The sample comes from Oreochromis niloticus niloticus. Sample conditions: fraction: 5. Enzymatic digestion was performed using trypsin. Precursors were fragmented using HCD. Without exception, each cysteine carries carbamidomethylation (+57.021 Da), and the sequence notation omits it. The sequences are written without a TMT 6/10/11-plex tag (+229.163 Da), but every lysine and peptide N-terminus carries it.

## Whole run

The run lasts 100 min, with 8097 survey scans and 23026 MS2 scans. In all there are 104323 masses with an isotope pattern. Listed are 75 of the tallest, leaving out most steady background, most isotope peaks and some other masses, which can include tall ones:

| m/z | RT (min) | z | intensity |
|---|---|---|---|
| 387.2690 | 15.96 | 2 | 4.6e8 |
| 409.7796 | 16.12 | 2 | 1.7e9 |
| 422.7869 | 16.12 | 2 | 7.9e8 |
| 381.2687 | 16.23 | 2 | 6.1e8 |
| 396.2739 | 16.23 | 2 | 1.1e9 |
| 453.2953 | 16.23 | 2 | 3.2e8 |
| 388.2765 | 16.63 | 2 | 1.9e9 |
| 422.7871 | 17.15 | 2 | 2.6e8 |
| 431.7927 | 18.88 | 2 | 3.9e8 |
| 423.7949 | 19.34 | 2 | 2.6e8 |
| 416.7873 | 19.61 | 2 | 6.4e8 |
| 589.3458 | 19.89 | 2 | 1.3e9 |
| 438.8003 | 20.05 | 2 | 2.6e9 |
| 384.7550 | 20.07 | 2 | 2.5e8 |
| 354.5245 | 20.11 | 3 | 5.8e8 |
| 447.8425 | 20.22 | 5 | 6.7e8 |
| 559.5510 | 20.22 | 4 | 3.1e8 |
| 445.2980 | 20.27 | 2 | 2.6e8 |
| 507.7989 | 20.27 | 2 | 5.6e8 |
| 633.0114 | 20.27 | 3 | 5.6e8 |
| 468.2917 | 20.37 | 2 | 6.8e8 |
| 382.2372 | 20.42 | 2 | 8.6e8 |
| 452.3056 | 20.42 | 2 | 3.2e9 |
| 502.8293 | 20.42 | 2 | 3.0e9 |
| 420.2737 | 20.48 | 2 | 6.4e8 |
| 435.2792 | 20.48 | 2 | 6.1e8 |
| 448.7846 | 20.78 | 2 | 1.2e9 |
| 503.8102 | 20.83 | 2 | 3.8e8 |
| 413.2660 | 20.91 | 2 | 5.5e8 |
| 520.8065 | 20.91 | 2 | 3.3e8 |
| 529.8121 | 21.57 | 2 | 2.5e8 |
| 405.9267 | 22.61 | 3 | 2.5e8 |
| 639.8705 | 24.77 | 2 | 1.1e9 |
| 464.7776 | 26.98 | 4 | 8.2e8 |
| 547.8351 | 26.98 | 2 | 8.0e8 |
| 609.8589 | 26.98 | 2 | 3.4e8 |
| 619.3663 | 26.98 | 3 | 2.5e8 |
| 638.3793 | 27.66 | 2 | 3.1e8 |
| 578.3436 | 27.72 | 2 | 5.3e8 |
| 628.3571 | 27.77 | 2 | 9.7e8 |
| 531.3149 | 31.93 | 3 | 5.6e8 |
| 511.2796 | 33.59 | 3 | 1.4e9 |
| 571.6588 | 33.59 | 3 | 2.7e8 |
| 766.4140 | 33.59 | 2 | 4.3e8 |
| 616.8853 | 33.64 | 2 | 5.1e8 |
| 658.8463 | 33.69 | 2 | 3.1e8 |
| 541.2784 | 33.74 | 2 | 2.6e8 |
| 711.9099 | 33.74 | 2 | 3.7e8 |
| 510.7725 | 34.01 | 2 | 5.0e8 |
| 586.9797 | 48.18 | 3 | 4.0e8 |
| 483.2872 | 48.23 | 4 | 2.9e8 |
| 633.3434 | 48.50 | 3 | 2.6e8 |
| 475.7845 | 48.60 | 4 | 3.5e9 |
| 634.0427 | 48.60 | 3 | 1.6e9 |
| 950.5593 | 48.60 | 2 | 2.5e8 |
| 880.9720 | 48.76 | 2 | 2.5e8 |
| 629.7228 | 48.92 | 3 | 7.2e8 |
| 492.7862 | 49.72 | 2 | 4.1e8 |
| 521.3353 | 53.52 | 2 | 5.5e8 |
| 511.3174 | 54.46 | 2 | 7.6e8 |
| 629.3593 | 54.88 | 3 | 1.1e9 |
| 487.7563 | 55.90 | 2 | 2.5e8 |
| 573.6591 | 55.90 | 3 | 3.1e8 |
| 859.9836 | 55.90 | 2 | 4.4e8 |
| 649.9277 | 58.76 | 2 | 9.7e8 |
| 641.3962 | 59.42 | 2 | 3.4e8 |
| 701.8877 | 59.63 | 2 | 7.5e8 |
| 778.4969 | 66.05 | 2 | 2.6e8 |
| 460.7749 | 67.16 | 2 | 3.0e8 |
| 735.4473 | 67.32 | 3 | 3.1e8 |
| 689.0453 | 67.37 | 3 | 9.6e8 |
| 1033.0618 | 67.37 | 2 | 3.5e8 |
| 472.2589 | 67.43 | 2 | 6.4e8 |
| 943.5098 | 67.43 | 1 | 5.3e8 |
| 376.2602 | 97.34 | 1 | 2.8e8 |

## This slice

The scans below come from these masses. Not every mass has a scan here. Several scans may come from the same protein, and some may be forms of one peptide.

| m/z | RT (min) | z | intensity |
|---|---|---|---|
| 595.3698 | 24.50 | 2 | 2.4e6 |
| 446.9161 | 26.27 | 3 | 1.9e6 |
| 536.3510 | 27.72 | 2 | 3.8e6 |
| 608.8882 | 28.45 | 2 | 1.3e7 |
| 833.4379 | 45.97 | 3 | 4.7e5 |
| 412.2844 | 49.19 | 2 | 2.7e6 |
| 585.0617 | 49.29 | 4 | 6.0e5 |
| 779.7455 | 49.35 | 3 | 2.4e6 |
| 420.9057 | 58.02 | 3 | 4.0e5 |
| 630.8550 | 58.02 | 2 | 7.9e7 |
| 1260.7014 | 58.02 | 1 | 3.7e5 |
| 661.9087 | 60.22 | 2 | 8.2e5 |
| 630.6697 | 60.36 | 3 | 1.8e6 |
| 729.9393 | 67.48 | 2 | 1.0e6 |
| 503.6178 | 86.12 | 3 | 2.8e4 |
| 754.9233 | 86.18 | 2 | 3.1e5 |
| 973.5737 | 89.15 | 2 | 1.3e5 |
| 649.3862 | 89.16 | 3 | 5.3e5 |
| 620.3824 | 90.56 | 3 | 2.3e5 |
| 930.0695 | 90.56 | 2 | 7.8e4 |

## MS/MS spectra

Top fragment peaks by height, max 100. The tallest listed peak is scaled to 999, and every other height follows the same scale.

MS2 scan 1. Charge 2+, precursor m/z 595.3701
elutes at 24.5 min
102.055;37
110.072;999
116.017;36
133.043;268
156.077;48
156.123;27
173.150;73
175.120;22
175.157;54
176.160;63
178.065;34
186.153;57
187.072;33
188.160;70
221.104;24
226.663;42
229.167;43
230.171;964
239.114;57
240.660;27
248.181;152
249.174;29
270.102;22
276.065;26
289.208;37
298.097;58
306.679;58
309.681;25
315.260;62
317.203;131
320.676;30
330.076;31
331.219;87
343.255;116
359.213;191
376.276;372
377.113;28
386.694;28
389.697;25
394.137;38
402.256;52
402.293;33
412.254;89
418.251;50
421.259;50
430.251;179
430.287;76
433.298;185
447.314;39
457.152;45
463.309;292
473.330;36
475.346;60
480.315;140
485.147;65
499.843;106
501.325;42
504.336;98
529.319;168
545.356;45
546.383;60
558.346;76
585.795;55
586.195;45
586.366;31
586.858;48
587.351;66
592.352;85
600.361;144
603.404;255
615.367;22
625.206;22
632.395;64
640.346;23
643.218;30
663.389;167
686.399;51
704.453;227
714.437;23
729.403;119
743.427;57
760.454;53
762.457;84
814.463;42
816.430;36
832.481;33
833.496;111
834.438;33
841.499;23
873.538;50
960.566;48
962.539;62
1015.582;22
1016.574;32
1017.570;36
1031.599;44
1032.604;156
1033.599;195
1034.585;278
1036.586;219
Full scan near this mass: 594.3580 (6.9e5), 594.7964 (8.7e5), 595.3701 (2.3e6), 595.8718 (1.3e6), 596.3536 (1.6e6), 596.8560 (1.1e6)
Marked peaks: {"tag ion": 230.17, "a1": 289.21, "b1": 317.20, "y1": 376.28, "a2": 402.29, "b2": 430.29, "y2": 447.31, "y3": 504.34, "b3": 558.35, "precursor-H2O²⁺": 586.37, "precursor-NH3²⁺": 586.86, "y4-NH3": 615.37, "y4": 632.40, "b4": 686.40, "b5": 743.43, "y5": 760.45, "b6": 814.46, "y6": 873.54}
What it could be:
1. SLQQGAK - probable, 90%

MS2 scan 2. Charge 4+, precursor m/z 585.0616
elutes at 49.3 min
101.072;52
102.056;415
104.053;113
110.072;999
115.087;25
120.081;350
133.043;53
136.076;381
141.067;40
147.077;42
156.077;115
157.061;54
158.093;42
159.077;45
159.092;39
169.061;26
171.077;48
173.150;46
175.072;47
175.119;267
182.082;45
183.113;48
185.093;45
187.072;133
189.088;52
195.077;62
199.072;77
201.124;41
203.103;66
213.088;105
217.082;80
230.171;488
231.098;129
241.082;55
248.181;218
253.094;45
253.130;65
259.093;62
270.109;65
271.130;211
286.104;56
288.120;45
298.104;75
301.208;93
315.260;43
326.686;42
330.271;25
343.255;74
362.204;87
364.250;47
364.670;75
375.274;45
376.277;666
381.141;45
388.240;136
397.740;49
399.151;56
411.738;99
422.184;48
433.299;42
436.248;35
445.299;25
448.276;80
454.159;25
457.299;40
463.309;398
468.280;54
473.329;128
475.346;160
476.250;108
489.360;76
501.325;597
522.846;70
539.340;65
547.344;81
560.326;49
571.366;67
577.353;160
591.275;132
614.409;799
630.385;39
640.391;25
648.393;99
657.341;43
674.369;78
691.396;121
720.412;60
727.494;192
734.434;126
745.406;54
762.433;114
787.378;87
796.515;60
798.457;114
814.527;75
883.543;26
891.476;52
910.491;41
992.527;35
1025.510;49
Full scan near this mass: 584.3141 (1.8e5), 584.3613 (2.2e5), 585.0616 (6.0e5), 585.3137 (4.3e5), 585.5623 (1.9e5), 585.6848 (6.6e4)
Marked peaks: {"imm(E)": 102.06, "tag ion": 230.17, "internal GET-H2O": 270.11, "internal GET": 288.12, "y1": 376.28, "b2": 388.24, "y2-H2O": 445.30, "y2": 463.31, "a3": 473.33, "b3": 501.33, "y3-NH3": 560.33, "y3": 577.35, "b4": 614.41, "y4-NH3": 674.37, "y4": 691.40, "b5": 727.49, "y5-NH3": 745.41, "y5": 762.43, "b6-H2O": 796.52, "b6": 814.53, "b7-H2O": 883.54, "y6": 891.48, "y7": 992.53}
What it could be:
1. GTILISSEEGETEANNSK - confident, 99%

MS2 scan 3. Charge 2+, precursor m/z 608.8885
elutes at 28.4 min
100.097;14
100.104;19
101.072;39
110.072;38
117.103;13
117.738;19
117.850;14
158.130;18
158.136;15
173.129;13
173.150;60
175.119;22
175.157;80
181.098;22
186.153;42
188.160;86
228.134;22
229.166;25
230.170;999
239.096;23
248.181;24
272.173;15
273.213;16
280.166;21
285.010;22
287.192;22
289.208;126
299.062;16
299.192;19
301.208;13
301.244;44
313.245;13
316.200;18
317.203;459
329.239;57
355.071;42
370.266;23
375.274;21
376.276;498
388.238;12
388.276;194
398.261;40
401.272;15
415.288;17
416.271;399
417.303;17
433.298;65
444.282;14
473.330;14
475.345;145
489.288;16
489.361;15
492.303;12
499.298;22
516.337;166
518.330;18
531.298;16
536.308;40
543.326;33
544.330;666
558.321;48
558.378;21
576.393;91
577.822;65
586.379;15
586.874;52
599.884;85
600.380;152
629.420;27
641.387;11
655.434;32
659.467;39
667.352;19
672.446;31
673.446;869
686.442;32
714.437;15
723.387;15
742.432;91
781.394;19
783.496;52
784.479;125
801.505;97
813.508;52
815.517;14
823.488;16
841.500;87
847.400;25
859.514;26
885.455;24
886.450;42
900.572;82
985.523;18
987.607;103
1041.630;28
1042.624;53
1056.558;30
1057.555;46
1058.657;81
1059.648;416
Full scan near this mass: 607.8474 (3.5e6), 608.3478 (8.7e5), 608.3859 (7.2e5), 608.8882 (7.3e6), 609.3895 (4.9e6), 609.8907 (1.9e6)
Marked peaks: {"imm(Q)": 101.07, "internal VQ": 228.13, "tag ion": 230.17, "a1": 289.21, "b1": 317.20, "y1": 376.28, "a2": 388.28, "b2-H2O": 398.26, "b2": 416.27, "y2": 475.35, "a3": 516.34, "b3": 544.33, "y3-H2O": 558.38, "y3": 576.39, "precursor-H2O²⁺": 599.88, "precursor-NH3²⁺": 600.38, "b4": 641.39, "y4-H2O": 655.43, "y4": 673.45, "a5": 714.44, "b5": 742.43, "y5-H2O": 783.50, "y5-NH3": 784.48, "y5": 801.51, "a6": 813.51, "b6-H2O": 823.49, "b6": 841.50, "y6": 900.57}
What it could be:
1. SVQPTVK - confident, 98%

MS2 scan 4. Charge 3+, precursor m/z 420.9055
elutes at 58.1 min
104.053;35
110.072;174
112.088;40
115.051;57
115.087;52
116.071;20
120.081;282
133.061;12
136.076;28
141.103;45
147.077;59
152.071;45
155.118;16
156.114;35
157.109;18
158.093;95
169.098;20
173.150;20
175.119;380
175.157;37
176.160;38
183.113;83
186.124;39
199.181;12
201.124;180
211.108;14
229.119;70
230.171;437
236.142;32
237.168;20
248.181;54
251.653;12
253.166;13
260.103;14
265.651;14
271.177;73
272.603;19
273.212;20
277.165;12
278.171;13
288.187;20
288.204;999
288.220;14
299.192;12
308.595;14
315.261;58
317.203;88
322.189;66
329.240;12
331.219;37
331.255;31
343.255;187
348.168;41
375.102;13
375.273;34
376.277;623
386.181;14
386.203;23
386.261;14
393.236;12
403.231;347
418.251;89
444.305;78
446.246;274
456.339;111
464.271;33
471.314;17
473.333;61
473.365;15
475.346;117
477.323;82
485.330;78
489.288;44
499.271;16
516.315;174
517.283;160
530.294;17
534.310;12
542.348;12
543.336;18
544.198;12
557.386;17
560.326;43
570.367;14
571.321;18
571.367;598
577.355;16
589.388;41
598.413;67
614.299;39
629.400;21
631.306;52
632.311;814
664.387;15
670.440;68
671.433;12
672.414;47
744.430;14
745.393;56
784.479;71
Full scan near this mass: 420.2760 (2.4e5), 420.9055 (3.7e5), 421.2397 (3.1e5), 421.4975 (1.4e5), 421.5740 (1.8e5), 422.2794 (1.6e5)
Marked peaks: {"imm(R-NH3)": 112.09, "y1-H2O": 157.11, "y1-NH3": 158.09, "y1": 175.12, "internal DL-CO": 201.12, "internal DL": 229.12, "tag ion": 230.17, "y2-NH3": 271.18, "y2": 288.20, "b1": 317.20, "y3-NH3": 386.20, "y3": 403.23, "a2": 418.25, "b2": 446.25, "a3": 489.29, "b3-H2O": 499.27, "y4": 516.32, "b3": 517.28, "b4-H2O": 614.30, "y5": 629.40, "b4": 632.31, "y6": 744.43, "b5": 745.39}
What it could be:
1. SEADLLDIR - confident, 99%

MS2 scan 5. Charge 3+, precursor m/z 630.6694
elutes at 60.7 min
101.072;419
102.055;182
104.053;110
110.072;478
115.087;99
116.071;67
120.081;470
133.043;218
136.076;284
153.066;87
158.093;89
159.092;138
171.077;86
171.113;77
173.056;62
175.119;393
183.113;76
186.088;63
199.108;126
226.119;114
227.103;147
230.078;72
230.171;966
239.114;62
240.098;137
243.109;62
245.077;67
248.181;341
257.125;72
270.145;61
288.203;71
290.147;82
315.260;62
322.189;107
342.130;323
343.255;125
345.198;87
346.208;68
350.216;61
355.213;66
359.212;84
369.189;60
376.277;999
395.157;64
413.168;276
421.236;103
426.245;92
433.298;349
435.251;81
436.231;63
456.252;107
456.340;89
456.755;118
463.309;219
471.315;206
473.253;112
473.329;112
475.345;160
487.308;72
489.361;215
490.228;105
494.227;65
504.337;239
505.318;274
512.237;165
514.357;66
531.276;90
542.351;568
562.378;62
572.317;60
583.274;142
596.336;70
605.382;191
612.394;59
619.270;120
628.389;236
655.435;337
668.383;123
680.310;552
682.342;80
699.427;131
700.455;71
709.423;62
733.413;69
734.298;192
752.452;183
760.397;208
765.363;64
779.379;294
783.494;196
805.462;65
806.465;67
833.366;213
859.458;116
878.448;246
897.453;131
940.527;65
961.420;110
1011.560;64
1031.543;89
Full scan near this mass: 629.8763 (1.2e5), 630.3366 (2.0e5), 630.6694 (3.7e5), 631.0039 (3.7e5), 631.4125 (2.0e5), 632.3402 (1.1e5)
Marked peaks: {"imm(C(cam))": 133.04, "y1-NH3": 158.09, "y1": 175.12, "tag ion": 230.17, "a1": 315.26, "b1": 343.26, "y3-NH3": 369.19, "y8-H2O²⁺": 421.24, "b2": 456.34, "y9-H2O²⁺": 456.76, "y4": 473.25, "y5": 572.32, "b4": 628.39, "b5": 699.43, "y7": 760.40, "b6": 859.46, "b8": 1031.54}
What it could be:
1. LLGDACTAVSTVSPNR - probable, 95%

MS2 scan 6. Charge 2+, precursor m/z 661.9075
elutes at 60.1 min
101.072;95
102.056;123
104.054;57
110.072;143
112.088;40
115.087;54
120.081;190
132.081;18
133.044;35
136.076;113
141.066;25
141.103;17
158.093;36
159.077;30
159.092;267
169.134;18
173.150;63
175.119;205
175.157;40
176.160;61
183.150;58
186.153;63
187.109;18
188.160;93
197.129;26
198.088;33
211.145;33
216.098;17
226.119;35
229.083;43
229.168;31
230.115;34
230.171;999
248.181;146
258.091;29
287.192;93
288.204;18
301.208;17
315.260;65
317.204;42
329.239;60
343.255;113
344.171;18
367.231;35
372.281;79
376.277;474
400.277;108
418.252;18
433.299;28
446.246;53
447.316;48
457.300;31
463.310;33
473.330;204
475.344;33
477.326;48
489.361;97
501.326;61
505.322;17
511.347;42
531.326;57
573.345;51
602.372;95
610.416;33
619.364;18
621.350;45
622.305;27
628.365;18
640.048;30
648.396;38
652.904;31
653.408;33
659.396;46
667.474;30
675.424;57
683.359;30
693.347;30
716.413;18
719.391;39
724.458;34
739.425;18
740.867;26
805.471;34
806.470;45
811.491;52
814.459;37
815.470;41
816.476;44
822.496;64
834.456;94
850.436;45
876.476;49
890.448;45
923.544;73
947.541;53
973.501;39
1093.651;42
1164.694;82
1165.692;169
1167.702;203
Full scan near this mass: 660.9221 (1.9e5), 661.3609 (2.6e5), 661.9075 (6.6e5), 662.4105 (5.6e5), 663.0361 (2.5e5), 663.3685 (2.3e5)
Marked peaks: {"imm(E)": 102.06, "imm(F)": 120.08, "tag ion": 230.17, "b1": 287.19, "a2": 372.28, "y1": 376.28, "b2": 400.28, "a3": 473.33, "y2": 489.36, "b3": 501.33, "b4": 648.40, "precursor-H2O²⁺": 652.90, "precursor-H2O²⁺ 13C": 653.41, "y4": 675.42, "y5-NH3": 805.47, "y5": 822.50, "b6": 834.46, "y6": 923.54, "b7": 947.54}
What it could be:
1. GLTFGEIK - likely, 80%

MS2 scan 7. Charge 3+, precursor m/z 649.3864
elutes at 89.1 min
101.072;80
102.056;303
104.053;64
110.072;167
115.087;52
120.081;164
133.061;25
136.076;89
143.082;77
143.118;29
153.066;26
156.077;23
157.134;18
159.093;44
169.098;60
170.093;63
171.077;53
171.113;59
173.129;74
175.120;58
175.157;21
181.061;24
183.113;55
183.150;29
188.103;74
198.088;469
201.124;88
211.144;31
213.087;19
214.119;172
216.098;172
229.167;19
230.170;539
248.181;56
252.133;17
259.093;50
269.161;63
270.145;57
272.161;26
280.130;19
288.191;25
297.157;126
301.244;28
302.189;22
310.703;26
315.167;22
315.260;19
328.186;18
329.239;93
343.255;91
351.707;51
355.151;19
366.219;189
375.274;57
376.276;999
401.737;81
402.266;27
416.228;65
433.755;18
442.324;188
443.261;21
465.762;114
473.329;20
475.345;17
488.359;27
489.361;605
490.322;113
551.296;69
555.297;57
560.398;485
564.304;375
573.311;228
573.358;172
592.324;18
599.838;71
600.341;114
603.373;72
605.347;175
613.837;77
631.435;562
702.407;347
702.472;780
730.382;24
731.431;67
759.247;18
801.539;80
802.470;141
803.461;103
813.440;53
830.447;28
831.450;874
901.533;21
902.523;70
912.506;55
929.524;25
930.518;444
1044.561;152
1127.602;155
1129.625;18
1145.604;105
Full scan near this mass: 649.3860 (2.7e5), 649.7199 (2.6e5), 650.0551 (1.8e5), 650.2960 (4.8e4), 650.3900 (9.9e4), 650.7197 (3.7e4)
Marked peaks: {"imm(E)": 102.06, "imm(M)": 104.05, "internal AA-CO": 115.09, "internal AA": 143.08, "internal VA-CO": 143.12, "internal VA": 171.11, "internal TV-CO": 173.13, "internal TV-H2O": 183.11, "internal NT-CO": 188.10, "internal NT-H2O": 198.09, "internal TV": 201.12, "internal VN": 214.12, "internal NT": 216.10, "tag ion": 230.17, "internal EE": 259.09, "internal TVA": 272.16, "internal VNT-H2O": 297.16, "a1": 301.24, "internal VNT": 315.17, "b1": 329.24, "y1": 376.28, "b2": 442.32, "y2": 489.36, "y3": 560.40, "b3": 573.36, "y4": 631.44, "b4": 702.41, "y5": 702.47, "y6": 801.54, "a5": 803.46, "b5-H2O": 813.44, "b5": 831.45, "a6": 902.52, "b6-H2O": 912.51, "b6": 930.52, "b7": 1044.56, "b8-H2O": 1127.60, "b8": 1145.60}
What it could be:
1. VLMEEVNTVAAALK - confident, 99%

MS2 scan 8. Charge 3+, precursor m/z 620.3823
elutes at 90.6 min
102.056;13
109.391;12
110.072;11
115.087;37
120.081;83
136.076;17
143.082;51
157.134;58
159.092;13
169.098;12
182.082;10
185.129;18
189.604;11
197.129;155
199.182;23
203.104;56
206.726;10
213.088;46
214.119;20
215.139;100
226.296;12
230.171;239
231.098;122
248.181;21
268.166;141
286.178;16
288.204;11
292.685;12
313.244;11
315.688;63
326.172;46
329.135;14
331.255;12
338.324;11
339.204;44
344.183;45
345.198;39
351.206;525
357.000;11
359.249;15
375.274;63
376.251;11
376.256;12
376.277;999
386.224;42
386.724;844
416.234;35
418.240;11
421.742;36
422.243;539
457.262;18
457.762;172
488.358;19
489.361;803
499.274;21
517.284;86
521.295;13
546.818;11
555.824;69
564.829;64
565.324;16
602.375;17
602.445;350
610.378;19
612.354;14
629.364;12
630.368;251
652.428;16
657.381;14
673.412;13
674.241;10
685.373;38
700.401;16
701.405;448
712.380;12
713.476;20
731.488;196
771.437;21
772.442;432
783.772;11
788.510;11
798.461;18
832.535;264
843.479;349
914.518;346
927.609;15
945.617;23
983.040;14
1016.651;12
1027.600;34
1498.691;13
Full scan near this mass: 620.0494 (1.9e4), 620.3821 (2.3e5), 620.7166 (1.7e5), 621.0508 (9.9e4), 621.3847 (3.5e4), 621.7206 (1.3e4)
Marked peaks: {"imm(E)": 102.06, "internal AA-CO": 115.09, "internal AA": 143.08, "internal LA-CO": 157.13, "internal LA": 185.13, "internal TL-H2O": 197.13, "internal TE-CO": 203.10, "internal TE-H2O": 213.09, "internal AAA": 214.12, "internal TL": 215.14, "tag ion": 230.17, "internal TE": 231.10, "internal ATL-H2O": 268.17, "internal ATL": 286.18, "internal LTE-H2O": 326.17, "internal LTE": 344.18, "b1": 345.20, "y1-NH3": 359.25, "y1": 376.28, "b2": 416.23, "y2": 489.36, "b3-H2O": 499.27, "b3": 517.28, "a4": 602.38, "y3": 602.45, "b4-H2O": 612.35, "b4": 630.37, "a5": 673.41, "b5": 701.41, "y4-H2O": 713.48, "y4": 731.49, "b6": 772.44, "y5": 832.54, "b7": 843.48, "b8": 914.52, "y6-H2O": 927.61, "y6": 945.62, "y7": 1016.65, "b9": 1027.60}
What it could be:
1. DATLAAAALTELLK - confident, 99%

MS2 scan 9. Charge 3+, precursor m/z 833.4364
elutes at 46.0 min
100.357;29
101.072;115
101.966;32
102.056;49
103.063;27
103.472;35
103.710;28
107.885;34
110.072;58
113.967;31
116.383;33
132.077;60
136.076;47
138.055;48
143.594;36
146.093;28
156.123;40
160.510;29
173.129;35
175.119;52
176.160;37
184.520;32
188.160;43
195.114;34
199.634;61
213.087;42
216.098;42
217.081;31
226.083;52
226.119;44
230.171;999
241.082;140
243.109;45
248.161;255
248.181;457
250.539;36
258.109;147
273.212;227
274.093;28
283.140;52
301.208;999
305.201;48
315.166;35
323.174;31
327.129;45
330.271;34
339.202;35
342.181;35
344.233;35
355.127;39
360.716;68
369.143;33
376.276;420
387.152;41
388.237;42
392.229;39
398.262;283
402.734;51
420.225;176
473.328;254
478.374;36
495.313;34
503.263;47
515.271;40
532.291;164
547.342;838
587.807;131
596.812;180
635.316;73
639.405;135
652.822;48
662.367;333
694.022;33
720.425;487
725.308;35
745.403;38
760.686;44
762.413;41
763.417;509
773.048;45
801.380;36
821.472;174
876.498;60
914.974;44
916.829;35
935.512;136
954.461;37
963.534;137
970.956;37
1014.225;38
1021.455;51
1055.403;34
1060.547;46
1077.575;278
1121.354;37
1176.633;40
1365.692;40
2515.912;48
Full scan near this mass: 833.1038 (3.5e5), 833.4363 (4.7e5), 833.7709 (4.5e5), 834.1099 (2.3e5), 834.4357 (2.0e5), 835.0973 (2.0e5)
Marked peaks: {"imm(Q)": 101.07, "imm(E)": 102.06, "internal PP": 195.11, "internal TN": 216.10, "internal TN[+0.9840]": 217.08, "internal PQ": 226.12, "tag ion": 230.17, "internal NQ": 243.11, "internal QE": 258.11, "a1": 273.21, "b1": 301.21, "internal NSI": 315.17, "y4-NH3²⁺": 323.17, "internal QEE-H2O": 369.14, "y1": 376.28, "internal QEE": 387.15, "b2": 398.26, "internal PPPQ": 420.23, "b3": 495.31, "y3": 547.34, "internal PPPQTN": 635.32, "y4": 662.37, "b5": 720.43, "y5-H2O": 745.40, "y5": 763.42, "b6": 821.47, "y6": 876.50, "b7": 935.51, "y7": 963.53, "y8-NH3": 1060.55, "y8": 1077.58, "y9": 1176.63}
What it could be:
1. APPPQTNQEEVNSITN[+0.9840]GNK selected as M+1 - likely, 75%

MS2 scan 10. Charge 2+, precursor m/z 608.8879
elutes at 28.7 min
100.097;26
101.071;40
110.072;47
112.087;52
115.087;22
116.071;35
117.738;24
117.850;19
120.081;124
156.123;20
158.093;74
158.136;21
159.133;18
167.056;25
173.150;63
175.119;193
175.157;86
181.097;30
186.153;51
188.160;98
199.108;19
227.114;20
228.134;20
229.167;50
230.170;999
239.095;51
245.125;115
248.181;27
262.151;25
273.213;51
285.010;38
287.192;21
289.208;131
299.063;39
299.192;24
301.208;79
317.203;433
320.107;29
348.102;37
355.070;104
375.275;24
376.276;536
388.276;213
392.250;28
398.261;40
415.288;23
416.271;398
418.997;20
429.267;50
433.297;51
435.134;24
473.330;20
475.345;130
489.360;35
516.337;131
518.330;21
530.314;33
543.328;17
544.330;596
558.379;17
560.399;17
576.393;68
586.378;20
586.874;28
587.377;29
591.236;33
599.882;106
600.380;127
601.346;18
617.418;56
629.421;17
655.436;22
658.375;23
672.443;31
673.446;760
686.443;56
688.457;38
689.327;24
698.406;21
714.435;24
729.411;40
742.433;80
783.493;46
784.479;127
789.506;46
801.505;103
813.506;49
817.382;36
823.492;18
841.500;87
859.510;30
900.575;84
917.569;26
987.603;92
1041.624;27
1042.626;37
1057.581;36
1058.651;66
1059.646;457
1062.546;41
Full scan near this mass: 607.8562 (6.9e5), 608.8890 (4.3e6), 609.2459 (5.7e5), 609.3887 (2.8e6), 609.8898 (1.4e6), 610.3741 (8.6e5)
Same precursor as scan 3 and at about the same time. The peaks in common include scan 3's b5, b6, y1, y2, y3, y4, y5 and y6.
Marked peaks: {"imm(Q)": 101.07, "internal PT-H2O": 181.10, "internal PT": 199.11, "internal VQ": 228.13, "tag ion": 230.17, "a1": 289.21, "b1": 317.20, "y1": 376.28, "a2": 388.28, "y5-H2O²⁺": 392.25, "b2-H2O": 398.26, "b2": 416.27, "y2": 475.35, "a3": 516.34, "b3": 544.33, "y3-H2O": 558.38, "y3": 576.39, "precursor-H2O²⁺": 599.88, "precursor-NH3²⁺": 600.38, "y4-H2O": 655.44, "y4": 673.45, "a5": 714.44, "b5": 742.43, "y5-H2O": 783.49, "y5-NH3": 784.48, "y5": 801.51, "a6": 813.51, "b6-H2O": 823.49, "b6": 841.50, "y6": 900.58}
What it could be:
1. SVQPTVK - confident, 99%

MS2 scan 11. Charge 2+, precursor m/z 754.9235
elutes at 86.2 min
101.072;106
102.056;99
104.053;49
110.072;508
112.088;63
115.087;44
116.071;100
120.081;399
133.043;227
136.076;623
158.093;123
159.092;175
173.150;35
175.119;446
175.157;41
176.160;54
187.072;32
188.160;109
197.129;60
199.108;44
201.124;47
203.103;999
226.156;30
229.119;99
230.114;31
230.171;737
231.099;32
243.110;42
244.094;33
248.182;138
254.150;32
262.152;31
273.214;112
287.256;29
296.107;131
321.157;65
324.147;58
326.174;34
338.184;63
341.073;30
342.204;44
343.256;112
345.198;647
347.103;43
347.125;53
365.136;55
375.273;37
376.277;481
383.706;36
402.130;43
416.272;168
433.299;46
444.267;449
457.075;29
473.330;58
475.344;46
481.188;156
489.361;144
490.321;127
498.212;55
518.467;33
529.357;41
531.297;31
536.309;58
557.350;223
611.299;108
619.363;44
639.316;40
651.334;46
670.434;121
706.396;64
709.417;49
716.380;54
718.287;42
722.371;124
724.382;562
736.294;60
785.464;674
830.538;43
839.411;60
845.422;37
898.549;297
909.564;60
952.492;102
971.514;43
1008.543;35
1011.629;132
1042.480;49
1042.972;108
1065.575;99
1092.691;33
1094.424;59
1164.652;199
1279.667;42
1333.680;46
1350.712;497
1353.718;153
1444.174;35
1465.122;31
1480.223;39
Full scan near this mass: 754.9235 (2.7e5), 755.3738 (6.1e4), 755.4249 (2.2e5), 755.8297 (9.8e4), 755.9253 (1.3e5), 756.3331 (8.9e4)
Marked peaks: {"imm(R-NH3)": 112.09, "imm(C(cam))": 133.04, "imm(Y)": 136.08, "y1-NH3": 158.09, "y1": 175.12, "internal LD-CO": 201.12, "internal LD": 229.12, "tag ion": 230.17, "y2-NH3": 321.16, "y2": 338.18, "internal ILD": 342.20, "b1": 345.20, "a2": 416.27, "b2": 444.27, "y3-NH3": 481.19, "y3": 498.21, "a3": 529.36, "b3": 557.35, "y4": 611.30, "b4": 670.43, "y5": 724.38, "b5": 785.46, "y6": 839.41, "b6": 898.55, "y7": 952.49, "b7": 1011.63, "y8": 1065.58, "y9": 1164.65}
What it could be:
1. DVILDLICYR - confident, 99%

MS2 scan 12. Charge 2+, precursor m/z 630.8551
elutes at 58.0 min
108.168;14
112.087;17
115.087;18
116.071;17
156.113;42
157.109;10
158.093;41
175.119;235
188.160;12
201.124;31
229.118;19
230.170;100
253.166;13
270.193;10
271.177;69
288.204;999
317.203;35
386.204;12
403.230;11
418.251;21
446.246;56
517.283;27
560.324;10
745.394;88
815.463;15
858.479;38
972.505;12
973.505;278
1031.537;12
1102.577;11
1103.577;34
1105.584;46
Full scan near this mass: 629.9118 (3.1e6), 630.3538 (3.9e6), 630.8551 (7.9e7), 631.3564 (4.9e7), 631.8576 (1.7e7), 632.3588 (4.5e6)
Same neutral mass as scan 4, at another charge and at about the same time. Recurring here: that scan's b1, b2, b3, b5, y1, y2 and y3.
Marked peaks: {"imm(R-NH3)": 112.09, "y1-H2O": 157.11, "y1-NH3": 158.09, "y1": 175.12, "internal DL-CO": 201.12, "internal DL": 229.12, "tag ion": 230.17, "y2-H2O": 270.19, "y2-NH3": 271.18, "y2": 288.20, "b1": 317.20, "y3-NH3": 386.20, "y3": 403.23, "a2": 418.25, "b2": 446.25, "b3": 517.28, "b5": 745.39, "y7": 815.46, "b6": 858.48, "b7": 973.51}
What it could be:
1. SEADLLDIR - confident, 99%

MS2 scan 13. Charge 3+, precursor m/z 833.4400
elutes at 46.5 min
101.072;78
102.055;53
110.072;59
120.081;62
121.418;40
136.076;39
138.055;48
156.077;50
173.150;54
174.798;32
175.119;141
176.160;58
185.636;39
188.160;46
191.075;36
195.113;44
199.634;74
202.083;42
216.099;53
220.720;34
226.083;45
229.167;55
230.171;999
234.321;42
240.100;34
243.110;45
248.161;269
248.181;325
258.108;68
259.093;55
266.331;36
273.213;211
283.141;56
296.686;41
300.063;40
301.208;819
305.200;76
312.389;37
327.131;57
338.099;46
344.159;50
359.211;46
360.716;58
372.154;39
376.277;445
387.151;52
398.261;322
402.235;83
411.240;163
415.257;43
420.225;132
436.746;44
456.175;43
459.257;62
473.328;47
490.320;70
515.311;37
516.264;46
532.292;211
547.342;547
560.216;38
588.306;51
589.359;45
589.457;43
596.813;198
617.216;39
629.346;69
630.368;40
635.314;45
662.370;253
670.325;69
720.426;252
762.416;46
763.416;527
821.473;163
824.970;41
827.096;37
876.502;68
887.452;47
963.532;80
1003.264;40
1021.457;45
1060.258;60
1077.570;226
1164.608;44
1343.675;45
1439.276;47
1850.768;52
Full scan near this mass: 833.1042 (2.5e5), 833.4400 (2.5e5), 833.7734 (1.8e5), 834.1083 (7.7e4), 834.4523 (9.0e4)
Marked peaks: {"imm(Q)": 101.07, "imm(E)": 102.06, "internal PP": 195.11, "internal NS": 202.08, "internal TN": 216.10, "tag ion": 230.17, "internal QE-H2O": 240.10, "internal NQ": 243.11, "internal QE": 258.11, "internal EE": 259.09, "a1": 273.21, "b1": 301.21, "internal QTN": 344.16, "internal NQE": 372.15, "y1": 376.28, "internal QEE": 387.15, "b2": 398.26, "internal PPPQ": 420.23, "y2": 490.32, "y3": 547.34, "internal PPPQTN": 635.31, "y4": 662.37, "b5": 720.43, "y5": 763.42, "b6": 821.47, "precursor-H2O³⁺": 827.10, "y6": 876.50, "y7": 963.53, "y8": 1077.57}
What it could be:
1. APPPQTNQEEVNSITN[+0.9840]GNK selected as M+1 - probable, 90%

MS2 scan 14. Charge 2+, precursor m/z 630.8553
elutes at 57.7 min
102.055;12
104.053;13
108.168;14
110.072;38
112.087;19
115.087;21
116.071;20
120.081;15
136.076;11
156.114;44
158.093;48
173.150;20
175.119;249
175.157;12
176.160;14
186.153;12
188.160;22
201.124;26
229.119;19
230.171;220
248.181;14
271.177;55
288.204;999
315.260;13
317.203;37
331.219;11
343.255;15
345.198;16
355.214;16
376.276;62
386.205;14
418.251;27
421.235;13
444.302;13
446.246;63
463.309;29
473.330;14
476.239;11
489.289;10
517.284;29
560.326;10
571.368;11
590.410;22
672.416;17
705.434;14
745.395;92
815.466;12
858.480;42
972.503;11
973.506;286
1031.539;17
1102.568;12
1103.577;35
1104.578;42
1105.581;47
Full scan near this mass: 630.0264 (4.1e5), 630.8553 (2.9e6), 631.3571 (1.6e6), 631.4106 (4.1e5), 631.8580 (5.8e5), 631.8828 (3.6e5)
Same precursor as scan 12 and at about the same time. Shared peaks include scan 12's b2, b3, b5, b6, b7, y1, y2 and y7.
Marked peaks: {"imm(E)": 102.06, "imm(R-NH3)": 112.09, "y1-NH3": 158.09, "y1": 175.12, "internal DL-CO": 201.12, "internal DL": 229.12, "tag ion": 230.17, "y2-NH3": 271.18, "y2": 288.20, "b1": 317.20, "y3-NH3": 386.21, "a2": 418.25, "b2": 446.25, "a3": 489.29, "b3": 517.28, "b5": 745.40, "y7": 815.47, "b6": 858.48, "b7": 973.51}
What it could be:
1. SEADLLDIR - confident, 99%

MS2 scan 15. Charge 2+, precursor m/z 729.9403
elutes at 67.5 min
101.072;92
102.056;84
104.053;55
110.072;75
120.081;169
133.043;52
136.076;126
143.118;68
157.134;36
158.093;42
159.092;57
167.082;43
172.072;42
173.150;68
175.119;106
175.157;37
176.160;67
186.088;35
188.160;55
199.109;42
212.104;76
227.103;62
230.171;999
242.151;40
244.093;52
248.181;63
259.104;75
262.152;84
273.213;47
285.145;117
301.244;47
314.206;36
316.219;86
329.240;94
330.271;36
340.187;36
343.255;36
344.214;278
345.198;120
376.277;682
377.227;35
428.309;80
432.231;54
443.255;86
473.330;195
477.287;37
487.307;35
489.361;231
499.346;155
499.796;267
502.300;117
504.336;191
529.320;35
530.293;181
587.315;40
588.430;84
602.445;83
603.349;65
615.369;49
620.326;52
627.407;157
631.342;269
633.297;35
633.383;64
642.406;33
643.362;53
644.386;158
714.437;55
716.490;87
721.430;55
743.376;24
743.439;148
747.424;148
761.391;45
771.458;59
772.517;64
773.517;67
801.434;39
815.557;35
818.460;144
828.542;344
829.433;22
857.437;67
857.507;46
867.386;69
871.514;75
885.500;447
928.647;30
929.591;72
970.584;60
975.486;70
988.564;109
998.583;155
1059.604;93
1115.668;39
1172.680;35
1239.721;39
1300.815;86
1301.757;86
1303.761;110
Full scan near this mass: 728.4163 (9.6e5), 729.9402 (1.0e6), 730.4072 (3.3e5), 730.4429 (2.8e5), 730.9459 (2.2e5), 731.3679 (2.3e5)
Marked peaks: {"imm(E)": 102.06, "imm(W)": 159.09, "tag ion": 230.17, "a1": 316.22, "internal PEL": 340.19, "b1": 344.21, "y1": 376.28, "y2": 489.36, "a2": 502.30, "b2": 530.29, "y3": 602.45, "a3": 603.35, "b3": 631.34, "precursor-NH3²⁺": 721.43, "y5": 828.54, "b5": 857.44, "y6": 929.59, "y7": 1115.67}
What it could be:
1. NWTPELLK - confident, 99%
Likely co-fragmented peptide: DSVLVQVLK (2+), giving b2 432.23, y3 588.43, b4 644.39, y4 716.49, y5 815.56, b6 871.51, y6 928.65, b7 970.58

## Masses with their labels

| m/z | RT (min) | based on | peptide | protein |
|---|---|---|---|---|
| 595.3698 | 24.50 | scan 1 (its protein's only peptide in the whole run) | SLQQGAK | GATAD2A (rests on one peptide) |
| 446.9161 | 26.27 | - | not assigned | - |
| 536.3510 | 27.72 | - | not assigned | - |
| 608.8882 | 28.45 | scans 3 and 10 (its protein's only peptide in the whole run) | SVQPTVK | Orni-DAB (rests on one peptide) |
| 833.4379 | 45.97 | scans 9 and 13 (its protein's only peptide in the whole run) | APPPQTNQEEVNSITN[+0.9840]GNK selected as M+1 | UBA2 (rests on one peptide) |
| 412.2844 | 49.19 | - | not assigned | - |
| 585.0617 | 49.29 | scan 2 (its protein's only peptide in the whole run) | GTILISSEEGETEANNSK | UBA2 (rests on one peptide) |
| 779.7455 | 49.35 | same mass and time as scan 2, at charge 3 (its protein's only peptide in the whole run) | GTILISSEEGETEANNSK | UBA2 (rests on one peptide) |
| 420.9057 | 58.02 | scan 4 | SEADLLDIR | anxa5b |
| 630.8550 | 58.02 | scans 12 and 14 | SEADLLDIR | anxa5b |
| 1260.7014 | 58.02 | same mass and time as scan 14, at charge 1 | SEADLLDIR | anxa5b |
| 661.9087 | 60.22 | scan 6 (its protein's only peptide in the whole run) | GLTFGEIK (uncertain) | STX8, if the peptide is right (rests on one peptide) |
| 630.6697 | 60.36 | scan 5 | LLGDACTAVSTVSPNR | SKIC3 |
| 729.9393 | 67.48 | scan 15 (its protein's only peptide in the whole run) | NWTPELLK | CAPN7 (rests on one peptide) |
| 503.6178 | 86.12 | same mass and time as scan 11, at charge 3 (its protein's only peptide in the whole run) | DVILDLICYR | DHTKD1 (rests on one peptide) |
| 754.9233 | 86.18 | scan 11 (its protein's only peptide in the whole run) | DVILDLICYR | DHTKD1 (rests on one peptide) |
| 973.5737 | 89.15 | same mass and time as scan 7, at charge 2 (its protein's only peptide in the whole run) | VLMEEVNTVAAALK | ARIH2 (rests on one peptide) |
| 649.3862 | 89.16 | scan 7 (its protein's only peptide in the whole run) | VLMEEVNTVAAALK | ARIH2 (rests on one peptide) |
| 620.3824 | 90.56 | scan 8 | DATLAAAALTELLK | SKIC3 |
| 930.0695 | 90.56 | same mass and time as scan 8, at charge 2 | DATLAAAALTELLK | SKIC3 |

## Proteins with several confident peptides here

- Scans 2 and 13: 2 peptides of SUMO-activating enzyme subunit 2 (UBA2, A0A669EEJ5). These scans cover residues 493-510 and 558-576 of its 657 residues. Scan 9 may belong here too.
- Scans 5 and 8: 2 peptides of SKI3 subunit of superkiller complex (SKIC3, I3K183). These scans cover residues 696-711 and 1108-1121 of its 1537 residues.